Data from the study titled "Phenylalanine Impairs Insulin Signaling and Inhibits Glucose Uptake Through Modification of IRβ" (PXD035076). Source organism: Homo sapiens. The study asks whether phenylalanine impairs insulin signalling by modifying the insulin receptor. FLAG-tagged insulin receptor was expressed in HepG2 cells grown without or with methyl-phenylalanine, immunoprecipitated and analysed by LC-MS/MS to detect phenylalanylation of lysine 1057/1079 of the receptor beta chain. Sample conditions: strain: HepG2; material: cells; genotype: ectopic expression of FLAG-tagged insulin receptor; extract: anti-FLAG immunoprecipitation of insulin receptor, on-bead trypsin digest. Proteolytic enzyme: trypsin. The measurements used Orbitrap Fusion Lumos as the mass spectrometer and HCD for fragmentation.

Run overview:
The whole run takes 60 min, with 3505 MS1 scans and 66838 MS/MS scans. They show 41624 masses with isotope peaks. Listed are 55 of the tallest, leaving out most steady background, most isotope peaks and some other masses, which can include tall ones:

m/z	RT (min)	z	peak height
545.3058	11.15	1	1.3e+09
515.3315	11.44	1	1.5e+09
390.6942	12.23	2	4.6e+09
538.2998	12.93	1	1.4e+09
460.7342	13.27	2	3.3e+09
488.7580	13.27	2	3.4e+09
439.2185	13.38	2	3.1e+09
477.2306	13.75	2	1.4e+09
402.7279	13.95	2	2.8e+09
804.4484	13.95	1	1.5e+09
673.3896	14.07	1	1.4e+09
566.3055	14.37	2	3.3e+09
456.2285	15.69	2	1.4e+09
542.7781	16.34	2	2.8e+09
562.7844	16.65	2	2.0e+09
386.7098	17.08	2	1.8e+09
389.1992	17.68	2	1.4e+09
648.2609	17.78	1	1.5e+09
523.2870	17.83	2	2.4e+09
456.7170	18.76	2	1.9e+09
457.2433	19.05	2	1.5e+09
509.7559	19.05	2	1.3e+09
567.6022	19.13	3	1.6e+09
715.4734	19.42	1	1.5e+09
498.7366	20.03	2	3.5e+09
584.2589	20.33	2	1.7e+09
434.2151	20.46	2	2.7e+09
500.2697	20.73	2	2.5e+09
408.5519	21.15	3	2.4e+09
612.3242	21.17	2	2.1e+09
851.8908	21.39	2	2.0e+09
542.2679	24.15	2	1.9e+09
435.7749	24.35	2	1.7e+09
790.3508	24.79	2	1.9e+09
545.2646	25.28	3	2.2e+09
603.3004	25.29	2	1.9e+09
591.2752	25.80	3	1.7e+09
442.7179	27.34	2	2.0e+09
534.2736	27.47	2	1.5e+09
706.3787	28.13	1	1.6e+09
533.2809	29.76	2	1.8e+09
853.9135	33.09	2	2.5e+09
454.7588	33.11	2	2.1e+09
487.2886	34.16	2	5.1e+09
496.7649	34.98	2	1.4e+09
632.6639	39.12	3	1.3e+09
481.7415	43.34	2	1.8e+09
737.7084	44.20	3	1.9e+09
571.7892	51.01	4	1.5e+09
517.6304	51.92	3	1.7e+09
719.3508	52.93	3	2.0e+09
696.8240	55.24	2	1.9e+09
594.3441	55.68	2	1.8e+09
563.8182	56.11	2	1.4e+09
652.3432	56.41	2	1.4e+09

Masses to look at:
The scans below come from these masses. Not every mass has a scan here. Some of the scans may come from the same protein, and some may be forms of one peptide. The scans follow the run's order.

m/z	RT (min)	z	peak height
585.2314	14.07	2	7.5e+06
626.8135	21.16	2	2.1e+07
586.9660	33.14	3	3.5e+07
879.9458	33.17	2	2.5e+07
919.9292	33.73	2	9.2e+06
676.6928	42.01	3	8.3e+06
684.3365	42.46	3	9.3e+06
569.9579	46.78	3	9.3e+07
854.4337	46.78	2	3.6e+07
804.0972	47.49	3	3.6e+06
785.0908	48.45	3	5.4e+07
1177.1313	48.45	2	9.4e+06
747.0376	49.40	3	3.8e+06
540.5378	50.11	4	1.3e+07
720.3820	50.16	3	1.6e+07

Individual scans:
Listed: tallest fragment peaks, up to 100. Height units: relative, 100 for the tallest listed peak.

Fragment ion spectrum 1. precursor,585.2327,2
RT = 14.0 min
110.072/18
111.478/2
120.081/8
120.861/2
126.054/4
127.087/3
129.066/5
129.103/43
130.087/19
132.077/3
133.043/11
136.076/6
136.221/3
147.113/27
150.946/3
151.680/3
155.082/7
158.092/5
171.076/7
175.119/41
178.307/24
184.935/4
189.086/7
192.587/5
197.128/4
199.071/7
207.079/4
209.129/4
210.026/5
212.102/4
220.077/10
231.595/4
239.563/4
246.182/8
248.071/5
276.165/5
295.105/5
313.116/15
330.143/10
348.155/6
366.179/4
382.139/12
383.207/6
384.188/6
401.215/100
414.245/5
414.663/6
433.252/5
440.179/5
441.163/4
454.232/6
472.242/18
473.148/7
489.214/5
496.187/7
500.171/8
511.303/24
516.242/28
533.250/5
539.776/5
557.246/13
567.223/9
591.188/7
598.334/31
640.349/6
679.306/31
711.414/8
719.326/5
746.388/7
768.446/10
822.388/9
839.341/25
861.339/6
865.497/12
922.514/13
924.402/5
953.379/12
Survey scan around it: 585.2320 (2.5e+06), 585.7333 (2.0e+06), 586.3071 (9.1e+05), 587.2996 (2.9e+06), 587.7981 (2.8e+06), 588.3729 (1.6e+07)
Suggested sequence: ESNC[Carbamidomethyl]YDPER
Probability correct: 0.98
From: Clathrin heavy chain 1 (CLTC, Q00610)
Fragment matches:
401.215,y3
175.119,y1
679.306,y5
516.242,y4
839.341,y6
313.116,b3-H2O
953.379,y7
133.043,immonium C(cam)
189.086,a2
473.148,b4-H2O
199.071,b2-H2O
383.207,y3-H2O
384.188,y3-NH3
136.076,immonium Y
158.092,y1-NH3

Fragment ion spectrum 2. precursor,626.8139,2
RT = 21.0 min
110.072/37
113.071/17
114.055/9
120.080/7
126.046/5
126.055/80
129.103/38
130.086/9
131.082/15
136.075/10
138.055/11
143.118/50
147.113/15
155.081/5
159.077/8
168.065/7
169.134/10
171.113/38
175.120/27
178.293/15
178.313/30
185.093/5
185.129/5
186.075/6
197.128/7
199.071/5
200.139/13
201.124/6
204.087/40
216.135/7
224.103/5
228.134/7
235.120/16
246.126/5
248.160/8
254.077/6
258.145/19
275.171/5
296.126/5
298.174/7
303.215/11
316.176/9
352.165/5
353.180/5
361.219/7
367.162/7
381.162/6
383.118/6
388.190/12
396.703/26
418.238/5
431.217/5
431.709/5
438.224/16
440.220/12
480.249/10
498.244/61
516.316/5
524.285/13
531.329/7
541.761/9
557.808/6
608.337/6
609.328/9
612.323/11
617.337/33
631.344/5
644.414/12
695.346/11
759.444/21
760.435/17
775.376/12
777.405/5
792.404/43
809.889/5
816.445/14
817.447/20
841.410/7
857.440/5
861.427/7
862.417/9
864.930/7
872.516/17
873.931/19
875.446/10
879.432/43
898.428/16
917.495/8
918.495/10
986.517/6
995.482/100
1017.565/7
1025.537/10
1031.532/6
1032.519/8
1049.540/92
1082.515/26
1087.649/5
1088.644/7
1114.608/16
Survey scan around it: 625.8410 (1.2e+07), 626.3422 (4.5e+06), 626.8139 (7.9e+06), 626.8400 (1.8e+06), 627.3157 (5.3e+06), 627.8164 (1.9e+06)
Suggested sequence: unassigned

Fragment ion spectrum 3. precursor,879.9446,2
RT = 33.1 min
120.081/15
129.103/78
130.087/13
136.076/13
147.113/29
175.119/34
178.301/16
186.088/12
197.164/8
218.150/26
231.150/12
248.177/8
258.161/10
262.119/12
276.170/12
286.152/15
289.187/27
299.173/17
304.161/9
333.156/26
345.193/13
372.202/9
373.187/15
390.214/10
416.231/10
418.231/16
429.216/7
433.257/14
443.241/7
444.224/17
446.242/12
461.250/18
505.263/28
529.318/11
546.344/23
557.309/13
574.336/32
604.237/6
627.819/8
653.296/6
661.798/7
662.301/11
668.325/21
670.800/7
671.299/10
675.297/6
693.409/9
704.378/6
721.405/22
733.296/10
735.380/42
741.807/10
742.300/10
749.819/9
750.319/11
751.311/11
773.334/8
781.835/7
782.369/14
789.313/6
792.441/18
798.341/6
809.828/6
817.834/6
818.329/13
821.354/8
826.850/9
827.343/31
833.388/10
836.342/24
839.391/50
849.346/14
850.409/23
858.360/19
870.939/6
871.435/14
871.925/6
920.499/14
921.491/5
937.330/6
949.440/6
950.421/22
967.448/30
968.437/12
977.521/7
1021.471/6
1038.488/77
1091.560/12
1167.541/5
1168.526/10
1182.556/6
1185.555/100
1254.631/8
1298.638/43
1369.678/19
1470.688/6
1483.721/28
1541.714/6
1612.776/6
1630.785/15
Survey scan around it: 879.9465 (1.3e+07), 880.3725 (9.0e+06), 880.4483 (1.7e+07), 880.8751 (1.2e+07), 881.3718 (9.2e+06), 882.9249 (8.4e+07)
Suggested sequence: KFNALFAQGNYSEAAK
Probability correct: 0.99
From: Clathrin heavy chain 1 (CLTC, Q00610)
Fragment matches:
1185.555,y11
129.103,y1-H2O
1038.488,y10
839.391,y8
1298.638,y12
574.336,b5
967.448,y9
147.113,y1
1483.721,y14
505.263,y5
289.187,y3
218.150,y2
333.156,int FNA
546.344,a5
721.405,b6
950.421,y9-NH3
668.325,y6
1369.678,y13
461.250,b4
792.441,b7
299.173,int NAL
444.224,b4-NH3
418.231,y4
1630.785,y15
373.187,b3-NH3
120.081,immonium F
871.435,prec-NH3++
920.499,b8
433.257,a4
782.369,y7
136.076,immonium Y
130.087,y1-NH3
557.309,b5-NH3
262.119,int FN
186.088,int NA
446.242,int FNAL
276.170,b2
1091.560,b10
390.214,b3
1168.526,y11-NH3
258.161,b2-H2O
372.202,b3-H2O
693.409,a6
1254.631,b11
248.177,a2
627.819,b11++
977.521,b9
443.241,b4-H2O
870.939,prec-H2O++
1612.776,b15
1470.688,b13
704.378,b6-NH3
949.440,y9-H2O
1167.541,y11-H2O

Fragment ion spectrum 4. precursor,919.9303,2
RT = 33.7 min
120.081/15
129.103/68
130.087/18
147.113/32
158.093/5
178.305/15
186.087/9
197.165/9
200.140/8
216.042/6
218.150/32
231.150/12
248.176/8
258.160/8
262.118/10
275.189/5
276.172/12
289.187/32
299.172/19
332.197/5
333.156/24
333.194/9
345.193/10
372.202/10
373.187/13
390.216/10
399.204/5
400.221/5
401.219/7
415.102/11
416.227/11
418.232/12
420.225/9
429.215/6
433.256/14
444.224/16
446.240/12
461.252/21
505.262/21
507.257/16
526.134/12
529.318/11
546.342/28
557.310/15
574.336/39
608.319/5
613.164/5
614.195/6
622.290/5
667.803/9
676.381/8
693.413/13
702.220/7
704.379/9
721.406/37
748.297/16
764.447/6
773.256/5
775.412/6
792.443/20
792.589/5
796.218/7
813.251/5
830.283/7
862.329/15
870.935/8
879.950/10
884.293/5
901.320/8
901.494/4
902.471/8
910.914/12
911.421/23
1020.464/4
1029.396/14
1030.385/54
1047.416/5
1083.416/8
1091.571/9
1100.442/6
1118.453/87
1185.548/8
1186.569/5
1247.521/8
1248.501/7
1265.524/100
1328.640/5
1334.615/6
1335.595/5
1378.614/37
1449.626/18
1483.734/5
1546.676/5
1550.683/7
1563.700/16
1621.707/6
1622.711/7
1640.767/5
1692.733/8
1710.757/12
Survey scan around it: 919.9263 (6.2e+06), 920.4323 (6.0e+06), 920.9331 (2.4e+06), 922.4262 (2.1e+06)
Against scan 3, the neutral mass is about 79.97 Da heavier. Recurring here: scan 3's b6, b7, b10, y1, y2, y3, y4 and y5. Shifted by that mass, divided by the ion's charge: that scan's b11 to 1334.615, b11++ to 667.803, b13 to 1550.683, b15 to 1692.733, y6 to 748.297.
Suggested sequence: KFNALFAQGNY[Phospho]SEAAK
Probability correct: 0.99
From: Clathrin heavy chain 1 (CLTC, Q00610)
Fragment matches:
1265.524,y11
1118.453,y10
129.103,y1-H2O
1030.385,y9-NH3
574.336,b5
721.406,b6
1378.614,y12
289.187,y3
218.150,y2
147.113,y1
546.342,a5
333.156,int FNA
911.421,prec-NH3++
505.262,y5
461.252,b4
792.443,b7
299.172,int NAL
1449.626,y13
130.087,y1-NH3
1563.700,y14
444.224,b4-NH3
748.297,y6
120.081,immonium F
557.310,b5-NH3
862.329,y7
1029.396,y9-H2O
433.256,a4
693.413,a6
373.187,b3-NH3
446.240,int FNAL
418.232,y4
1710.757,y15
910.914,prec-H2O++
276.172,b2
415.102,int GNY[Phospho]
390.216,b3
372.202,b3-H2O
262.118,int FN
667.803,b11++
704.379,b6-NH3
186.087,int NA
1091.571,b10
200.140,y2-H2O
248.176,a2
1692.733,b15
870.935,prec-H3PO4++
1247.521,y11-H2O
258.160,b2-H2O
1622.711,b14 isotope
1550.683,b13
1248.501,y11-NH3
216.042,immonium Y(ph)
1100.442,y10-H2O
775.412,b7-NH3
764.447,a7
1334.615,b11
1621.707,b14
1047.416,y9
1546.676,y14-NH3
158.093,int NA-CO
400.221,y4-H2O
332.197,int ALF

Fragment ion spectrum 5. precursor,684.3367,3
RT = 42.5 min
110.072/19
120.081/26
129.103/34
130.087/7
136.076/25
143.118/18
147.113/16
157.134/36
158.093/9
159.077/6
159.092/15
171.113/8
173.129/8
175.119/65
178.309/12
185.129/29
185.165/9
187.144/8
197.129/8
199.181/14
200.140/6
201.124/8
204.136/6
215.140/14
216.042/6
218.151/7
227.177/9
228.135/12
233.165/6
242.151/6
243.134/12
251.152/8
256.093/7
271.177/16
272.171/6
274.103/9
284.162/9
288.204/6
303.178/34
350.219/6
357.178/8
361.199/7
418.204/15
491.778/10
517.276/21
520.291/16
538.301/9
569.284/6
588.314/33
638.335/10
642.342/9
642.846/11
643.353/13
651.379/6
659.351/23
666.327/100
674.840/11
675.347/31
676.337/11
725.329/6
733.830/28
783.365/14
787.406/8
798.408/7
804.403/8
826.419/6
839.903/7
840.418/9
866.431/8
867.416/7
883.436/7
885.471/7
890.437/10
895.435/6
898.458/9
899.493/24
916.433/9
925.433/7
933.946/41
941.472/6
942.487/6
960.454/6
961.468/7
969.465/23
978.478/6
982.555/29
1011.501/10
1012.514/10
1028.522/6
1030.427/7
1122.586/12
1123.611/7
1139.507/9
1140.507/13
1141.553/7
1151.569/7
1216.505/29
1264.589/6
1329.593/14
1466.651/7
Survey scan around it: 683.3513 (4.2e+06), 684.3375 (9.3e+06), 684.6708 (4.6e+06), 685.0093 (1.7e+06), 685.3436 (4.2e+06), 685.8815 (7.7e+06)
Suggested sequence: LASTLVHLGEY[Phospho]QAAVDGAR
Probability correct: 0.99
From: Clathrin heavy chain 1 (CLTC, Q00610)
Fragment matches:
175.119,y1
933.946,y17++
157.134,a2
303.178,y3
588.314,y6
1216.505,y11
185.129,b2
733.830,y13++
136.076,immonium Y
659.351,y7
969.465,y18++
517.276,y5
110.072,immonium H
418.204,y4
783.365,y14++
1329.593,y12
890.437,y16++
158.093,y1-NH3
357.178,int AAVD
787.406,y8
1466.651,y13
839.903,y15++
925.433,y17-NH3++
960.454,y18-H2O++
1264.589,b11
350.219,int LVH
216.042,immonium Y(ph)
242.151,int AAV

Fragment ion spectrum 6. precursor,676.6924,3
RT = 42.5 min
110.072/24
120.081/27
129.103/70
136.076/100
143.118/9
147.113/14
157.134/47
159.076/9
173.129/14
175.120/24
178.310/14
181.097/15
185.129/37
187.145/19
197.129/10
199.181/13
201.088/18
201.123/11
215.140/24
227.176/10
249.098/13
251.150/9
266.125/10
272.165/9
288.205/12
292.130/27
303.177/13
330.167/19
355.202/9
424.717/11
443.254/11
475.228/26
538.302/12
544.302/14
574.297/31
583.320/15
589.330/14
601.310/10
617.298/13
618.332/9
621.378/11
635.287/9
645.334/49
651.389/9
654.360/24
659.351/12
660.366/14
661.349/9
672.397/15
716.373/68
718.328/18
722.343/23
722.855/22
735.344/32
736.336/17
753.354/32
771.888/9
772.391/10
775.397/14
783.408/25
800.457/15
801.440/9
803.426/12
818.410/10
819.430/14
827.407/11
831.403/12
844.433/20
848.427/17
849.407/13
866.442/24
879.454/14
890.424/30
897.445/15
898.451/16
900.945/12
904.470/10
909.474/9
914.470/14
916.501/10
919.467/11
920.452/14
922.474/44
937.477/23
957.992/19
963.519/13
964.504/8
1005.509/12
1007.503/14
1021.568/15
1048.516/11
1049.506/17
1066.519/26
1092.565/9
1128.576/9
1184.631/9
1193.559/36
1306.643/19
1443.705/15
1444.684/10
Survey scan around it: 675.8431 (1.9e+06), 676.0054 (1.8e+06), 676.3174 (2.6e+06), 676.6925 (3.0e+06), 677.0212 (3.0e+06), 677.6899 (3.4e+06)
Against scan 5, the neutral mass is about 22.93 Da lighter. Recurring here: that scan's b2, y1 and y3. Shifted by that mass, divided by the ion's charge: scan 5's y11 to 1193.559, y12 to 1306.643, y13 to 1443.705, y14++ to 771.888, y17++ to 922.474.
Suggested sequence: LASTLVHLGEYQAAVD[Carbamidomethyl]GAR
Probability correct: 0.75
From: Clathrin heavy chain 1 (CLTC, Q00610), if the peptide is right
Fragment matches:
136.076,immonium Y
716.373,y7
645.334,y6
157.134,a2
922.474,y17++
185.129,b2
1193.559,y11
574.297,y5
475.228,y4
110.072,immonium H
175.120,y1
844.433,y8
1306.643,y12
957.992,y18++
1021.568,b10
1443.705,y13
1007.503,y9
819.430,y15-H2O++
303.177,y3
827.407,y8-NH3
772.391,y14++ isotope
1184.631,b11
355.202,b4-H2O
272.165,b3
771.888,y14++

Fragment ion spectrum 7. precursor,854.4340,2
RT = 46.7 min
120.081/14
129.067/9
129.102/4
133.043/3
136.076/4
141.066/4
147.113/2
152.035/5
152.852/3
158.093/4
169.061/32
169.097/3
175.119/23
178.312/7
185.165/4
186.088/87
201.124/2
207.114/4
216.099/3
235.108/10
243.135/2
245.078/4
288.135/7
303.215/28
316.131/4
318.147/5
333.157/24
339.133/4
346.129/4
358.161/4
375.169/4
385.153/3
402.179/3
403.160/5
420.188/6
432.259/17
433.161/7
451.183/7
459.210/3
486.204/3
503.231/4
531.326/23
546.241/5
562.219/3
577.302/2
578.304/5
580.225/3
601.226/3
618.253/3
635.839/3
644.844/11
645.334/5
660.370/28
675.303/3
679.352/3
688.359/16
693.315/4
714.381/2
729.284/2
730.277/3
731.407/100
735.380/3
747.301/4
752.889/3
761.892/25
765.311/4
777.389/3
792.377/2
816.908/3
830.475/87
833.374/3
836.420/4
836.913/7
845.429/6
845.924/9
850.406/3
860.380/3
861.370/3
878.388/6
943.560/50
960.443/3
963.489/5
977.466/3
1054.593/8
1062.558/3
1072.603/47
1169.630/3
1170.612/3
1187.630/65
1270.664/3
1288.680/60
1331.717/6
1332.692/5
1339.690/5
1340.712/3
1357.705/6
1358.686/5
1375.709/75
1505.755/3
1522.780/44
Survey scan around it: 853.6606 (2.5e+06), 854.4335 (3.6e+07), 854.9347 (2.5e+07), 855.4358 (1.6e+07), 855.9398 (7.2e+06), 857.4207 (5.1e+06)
Suggested sequence: GQFSTDELVAEVEKR
Probability correct: 0.99
From: Clathrin heavy chain 1 (CLTC, Q00610) (or a close relative)
Fragment matches:
731.407,y6
830.475,y7
186.088,b2
1375.709,y12
1187.630,y10
1288.680,y11
943.560,y8
1072.603,y9
1522.780,y13
169.061,b2-NH3
303.215,y2
660.370,y5
761.892,y13++
333.157,b3
531.326,y4
175.119,y1
432.259,y3
688.359,y12++
120.081,immonium F
644.844,y11++
235.108,int FS
845.924,prec-NH3++
1054.593,y9-H2O
451.183,int FSTD
433.161,int STDE
845.429,prec-H2O++
878.388,b8
1357.705,y12-H2O
420.188,b4
403.160,b4-NH3
1358.686,y12-NH3
316.131,b3-NH3
765.311,b7
747.301,b7-H2O
503.231,b5-H2O
358.161,int DEL
245.078,int DE
158.093,a2
207.114,int FS-CO
402.179,b4-H2O
635.839,y11-H2O++
1170.612,y10-NH3
618.253,b6-H2O
861.370,b8-NH3
459.210,int TDEL
860.380,b8-H2O
1505.755,y13-NH3
977.466,b9
752.889,y13-H2O++
679.352,y12-H2O++
1270.664,y11-H2O
714.381,y6-NH3
243.135,int EL

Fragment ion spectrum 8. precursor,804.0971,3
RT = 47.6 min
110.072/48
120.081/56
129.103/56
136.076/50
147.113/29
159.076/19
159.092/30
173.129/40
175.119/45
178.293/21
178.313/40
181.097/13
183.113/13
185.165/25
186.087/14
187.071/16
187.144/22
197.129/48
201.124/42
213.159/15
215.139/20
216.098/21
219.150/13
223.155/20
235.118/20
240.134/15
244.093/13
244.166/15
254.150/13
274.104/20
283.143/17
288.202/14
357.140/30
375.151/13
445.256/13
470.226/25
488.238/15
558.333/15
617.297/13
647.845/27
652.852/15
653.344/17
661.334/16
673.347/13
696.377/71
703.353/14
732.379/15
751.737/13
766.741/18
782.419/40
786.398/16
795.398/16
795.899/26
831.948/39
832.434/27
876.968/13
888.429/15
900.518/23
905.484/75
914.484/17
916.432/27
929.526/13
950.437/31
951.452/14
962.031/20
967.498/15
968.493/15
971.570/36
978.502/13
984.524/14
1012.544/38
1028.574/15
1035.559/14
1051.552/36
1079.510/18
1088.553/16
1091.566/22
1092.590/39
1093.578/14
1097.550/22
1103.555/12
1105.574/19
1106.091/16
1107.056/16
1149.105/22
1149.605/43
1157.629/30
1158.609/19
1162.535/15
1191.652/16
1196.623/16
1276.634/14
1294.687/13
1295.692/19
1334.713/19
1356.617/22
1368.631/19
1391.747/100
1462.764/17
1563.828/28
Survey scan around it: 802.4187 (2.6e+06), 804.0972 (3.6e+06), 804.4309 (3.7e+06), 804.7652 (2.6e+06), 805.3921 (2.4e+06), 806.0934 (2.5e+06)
Suggested sequence: ISGETIFVTAPHE[Carbamidomethyl]ATAGIIGVNR
Probability correct: 0.70
Could also be: ISGETIFVTAPH[Carbamidomethyl]EATAGIIGVNR (prob. 0.05)
From: Clathrin heavy chain 1 (CLTC, Q00610), if the peptide is right
Fragment matches (top candidate):
1391.747,y13
905.484,y17++
696.377,y13++
120.081,immonium F
110.072,immonium H
175.119,y1
1149.605,y22++ isotope
201.124,b2
782.419,y15++
173.129,a2
831.948,y16++
1012.544,y19++
971.570,y10
1157.629,y11
1563.828,y15
647.845,y12++
470.226,b5-H2O
900.518,y9
1149.105,y22++
274.104,int SGE
962.031,y18++
1295.692,y12 isotope
1105.574,y21++
1462.764,y14
558.333,y5
240.134,b3-H2O
488.238,b5
375.151,int SGET
445.256,y4
1294.687,y12
183.113,b2-H2O

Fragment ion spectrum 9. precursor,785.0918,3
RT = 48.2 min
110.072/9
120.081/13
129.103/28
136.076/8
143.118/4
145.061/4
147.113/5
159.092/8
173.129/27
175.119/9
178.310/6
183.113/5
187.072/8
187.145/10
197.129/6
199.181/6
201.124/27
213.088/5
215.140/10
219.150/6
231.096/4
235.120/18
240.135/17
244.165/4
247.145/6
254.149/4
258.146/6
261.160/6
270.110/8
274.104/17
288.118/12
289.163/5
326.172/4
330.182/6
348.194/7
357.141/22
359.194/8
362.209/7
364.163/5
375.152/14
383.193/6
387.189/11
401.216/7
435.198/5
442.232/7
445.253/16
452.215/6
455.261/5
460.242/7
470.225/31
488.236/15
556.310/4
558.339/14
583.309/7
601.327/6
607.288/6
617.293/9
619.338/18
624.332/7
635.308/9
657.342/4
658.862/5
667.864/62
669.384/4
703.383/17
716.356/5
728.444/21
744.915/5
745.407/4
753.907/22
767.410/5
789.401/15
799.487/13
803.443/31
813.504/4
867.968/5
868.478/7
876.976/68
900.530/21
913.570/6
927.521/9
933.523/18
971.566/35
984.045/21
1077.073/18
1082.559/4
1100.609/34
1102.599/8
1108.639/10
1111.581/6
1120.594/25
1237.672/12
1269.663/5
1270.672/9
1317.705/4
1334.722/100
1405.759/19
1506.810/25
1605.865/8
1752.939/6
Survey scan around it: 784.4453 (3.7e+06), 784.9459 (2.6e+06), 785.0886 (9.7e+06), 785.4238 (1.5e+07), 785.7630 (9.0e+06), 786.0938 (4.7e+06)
Suggested sequence: ISGETIFVTAPHEATAGIIGVNR
Probability correct: 0.99
From: Clathrin heavy chain 1 (CLTC, Q00610)
Fragment matches:
1334.722,y13
876.976,y17++
667.864,y13++
971.566,y10
1100.609,y11
803.443,y16++
470.225,b5-H2O
173.129,a2
201.124,b2
1120.594,y22++
1506.810,y15
753.907,y15++
900.530,y9
984.045,y19++
728.444,y7
1405.759,y14
619.338,y12++
933.523,y18++
1077.073,y21++
235.120,int PH
240.135,b3-H2O
274.104,int SGE
703.383,y14++
445.253,y4
488.236,b5
375.152,int SGET
558.339,y5
799.487,y8
120.081,immonium F
288.118,int GET
1237.672,y12
387.189,b4
215.140,int TI
187.145,int TI-CO
110.072,immonium H
175.119,y1
359.194,a4
270.110,int GET-H2O
1605.865,y16
187.072,int GE
460.242,a5
583.309,b6-H2O
362.209,int TIF
348.194,int FVT
607.288,int PHEATA
258.146,b3
247.145,int FV
330.182,int FVT-H2O
1752.939,y17
219.150,int FV-CO
1111.581,y22-H2O++
197.129,int TI-H2O
261.160,int IF
601.327,b6
435.198,int APHE
364.163,int PHE
658.862,y13-H2O++
289.163,y2
183.113,b2-H2O
867.968,y17-H2O++
145.061,int SG
1317.705,y13-NH3

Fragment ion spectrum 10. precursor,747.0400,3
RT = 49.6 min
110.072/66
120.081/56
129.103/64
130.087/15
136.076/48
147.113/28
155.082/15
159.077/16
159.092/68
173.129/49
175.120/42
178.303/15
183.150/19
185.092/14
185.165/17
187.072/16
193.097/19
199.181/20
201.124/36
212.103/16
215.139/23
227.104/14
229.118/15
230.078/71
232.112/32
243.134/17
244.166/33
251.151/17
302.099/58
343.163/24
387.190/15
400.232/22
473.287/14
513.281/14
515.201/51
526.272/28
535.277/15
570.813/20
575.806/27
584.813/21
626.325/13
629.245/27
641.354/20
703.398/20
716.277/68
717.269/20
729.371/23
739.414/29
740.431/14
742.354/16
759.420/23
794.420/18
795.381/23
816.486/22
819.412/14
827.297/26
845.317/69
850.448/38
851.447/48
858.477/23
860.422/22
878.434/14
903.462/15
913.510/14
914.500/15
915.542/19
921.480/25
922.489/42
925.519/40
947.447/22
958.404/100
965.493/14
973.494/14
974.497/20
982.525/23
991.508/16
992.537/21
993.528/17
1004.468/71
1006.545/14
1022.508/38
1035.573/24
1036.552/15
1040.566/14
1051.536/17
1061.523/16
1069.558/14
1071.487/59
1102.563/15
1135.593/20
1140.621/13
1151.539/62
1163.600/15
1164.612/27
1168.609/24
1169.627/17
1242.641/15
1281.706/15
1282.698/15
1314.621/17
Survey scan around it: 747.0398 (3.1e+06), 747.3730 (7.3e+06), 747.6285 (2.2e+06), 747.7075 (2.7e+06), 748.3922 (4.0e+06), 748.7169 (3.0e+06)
Suggested sequence: RKDPELWGSVLLESNPY[Phospho]R
Probability correct: 0.99
From: Clathrin heavy chain 1 (CLTC, Q00610)
Fragment matches:
958.404,y7
845.317,y6
716.277,y5
159.092,immonium W
1071.487,y8
515.201,y3
136.076,immonium Y
175.120,y1
739.414,b6
526.272,b9-H2O++
575.806,b10-H2O++
629.245,y4
827.297,y6-H2O
1168.609,b10
982.525,b8
400.232,b3
584.813,b10++
641.354,b11++
1314.621,y11
1051.536,b9-H2O
1282.698,b11 isotope
535.277,b9++
1281.706,b11
965.493,b8-NH3
1069.558,b9
1140.621,a10
626.325,b5

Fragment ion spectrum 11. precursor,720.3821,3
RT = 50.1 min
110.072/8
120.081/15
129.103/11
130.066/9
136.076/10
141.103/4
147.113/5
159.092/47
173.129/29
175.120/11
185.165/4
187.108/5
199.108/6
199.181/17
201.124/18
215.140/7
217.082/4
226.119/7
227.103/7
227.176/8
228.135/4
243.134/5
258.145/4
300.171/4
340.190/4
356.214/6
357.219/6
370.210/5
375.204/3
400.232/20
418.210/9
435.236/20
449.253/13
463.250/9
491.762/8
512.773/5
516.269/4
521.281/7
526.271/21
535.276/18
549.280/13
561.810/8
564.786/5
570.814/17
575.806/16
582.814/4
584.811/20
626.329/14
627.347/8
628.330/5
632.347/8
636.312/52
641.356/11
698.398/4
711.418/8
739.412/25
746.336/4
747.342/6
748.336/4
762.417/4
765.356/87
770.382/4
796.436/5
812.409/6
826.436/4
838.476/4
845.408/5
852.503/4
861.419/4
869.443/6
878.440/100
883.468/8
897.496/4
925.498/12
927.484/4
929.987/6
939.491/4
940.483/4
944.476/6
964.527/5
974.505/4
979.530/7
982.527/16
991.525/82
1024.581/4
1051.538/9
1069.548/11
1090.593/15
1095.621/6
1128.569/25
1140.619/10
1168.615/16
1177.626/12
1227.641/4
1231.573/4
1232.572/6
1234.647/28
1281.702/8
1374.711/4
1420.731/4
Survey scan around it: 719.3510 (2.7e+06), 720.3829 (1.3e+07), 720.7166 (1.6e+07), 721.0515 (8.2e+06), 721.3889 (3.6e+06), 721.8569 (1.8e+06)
Compared with scan 10, this peptide measures about 79.97 Da lighter. Recurring here: scan 10's b6, b9, b9++, b10, b10++, b11, b11++ and y1. Shifted by that mass: scan 10's y3 to 435.236, y4 to 549.280, y5 to 636.312, y6 to 765.356, y7 to 878.440.
Suggested sequence: RKDPELWGSVLLESNPYR
Probability correct: 0.99
From: Clathrin heavy chain 1 (CLTC, Q00610)
Fragment matches:
878.440,y7
765.356,y6
991.525,y8
636.312,y5
159.092,immonium W
1234.647,y11
739.412,b6
526.271,b9-H2O++
400.232,b3
584.811,b10++
435.236,y3
535.276,b9++
199.181,int LL-CO
1168.615,b10
575.806,b10-H2O++
1090.593,y9
626.329,b5
549.280,y4
1177.626,y10
925.498,b7
1069.548,b9
175.120,y1
641.356,b11++
136.076,immonium Y
1140.619,a10
1051.538,b9-H2O
463.250,b7++
418.210,y3-NH3
1281.702,b11
491.762,b8++
632.347,b11-H2O++
711.418,a6
227.176,int LL
227.103,int PE
215.140,int EL-CO
199.108,int PE-CO
747.342,y6-H2O
243.134,int EL
187.108,int SV
370.210,b6++
1420.731,y12
861.419,y7-NH3
897.496,a7
340.190,int PEL
762.417,b13++
974.505,y8-NH3
217.082,int ES
748.336,y6-NH3
300.171,int LW

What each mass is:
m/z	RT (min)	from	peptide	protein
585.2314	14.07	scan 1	ESNC[Carbamidomethyl]YDPER	CLTC
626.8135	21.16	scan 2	unlabelled	-
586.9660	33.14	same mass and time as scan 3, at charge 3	KFNALFAQGNYSEAAK	CLTC
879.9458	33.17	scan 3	KFNALFAQGNYSEAAK	CLTC
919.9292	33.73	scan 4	KFNALFAQGNY[Phospho]SEAAK	CLTC
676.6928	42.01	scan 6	LASTLVHLGEYQAAVD[Carbamidomethyl]GAR (uncertain)	CLTC, if the peptide is right
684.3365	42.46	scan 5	LASTLVHLGEY[Phospho]QAAVDGAR	CLTC
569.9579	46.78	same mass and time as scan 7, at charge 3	GQFSTDELVAEVEKR	CLTC (or a close relative)
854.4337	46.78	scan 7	GQFSTDELVAEVEKR	CLTC (or a close relative)
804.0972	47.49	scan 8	ISGETIFVTAPHE[Carbamidomethyl]ATAGIIGVNR (uncertain)	CLTC, if the peptide is right
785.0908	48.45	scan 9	ISGETIFVTAPHEATAGIIGVNR	CLTC
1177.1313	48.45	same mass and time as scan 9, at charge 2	ISGETIFVTAPHEATAGIIGVNR	CLTC
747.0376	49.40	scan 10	RKDPELWGSVLLESNPY[Phospho]R	CLTC
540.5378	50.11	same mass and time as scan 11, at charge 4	RKDPELWGSVLLESNPYR	CLTC
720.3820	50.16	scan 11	RKDPELWGSVLLESNPYR	CLTC

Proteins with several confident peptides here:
- Scans 1, 3, 4, 5, 7, 9, 10 and 11: 6 peptides of Clathrin heavy chain 1 (CLTC, Q00610). These scans cover residues 298-320, 367-382, 750-758, 838-852, 950-967 and 1227-1245 of its 1675 residues. 1 of the peptides could also come from a close relative. Scans 6 and 8 may belong here too.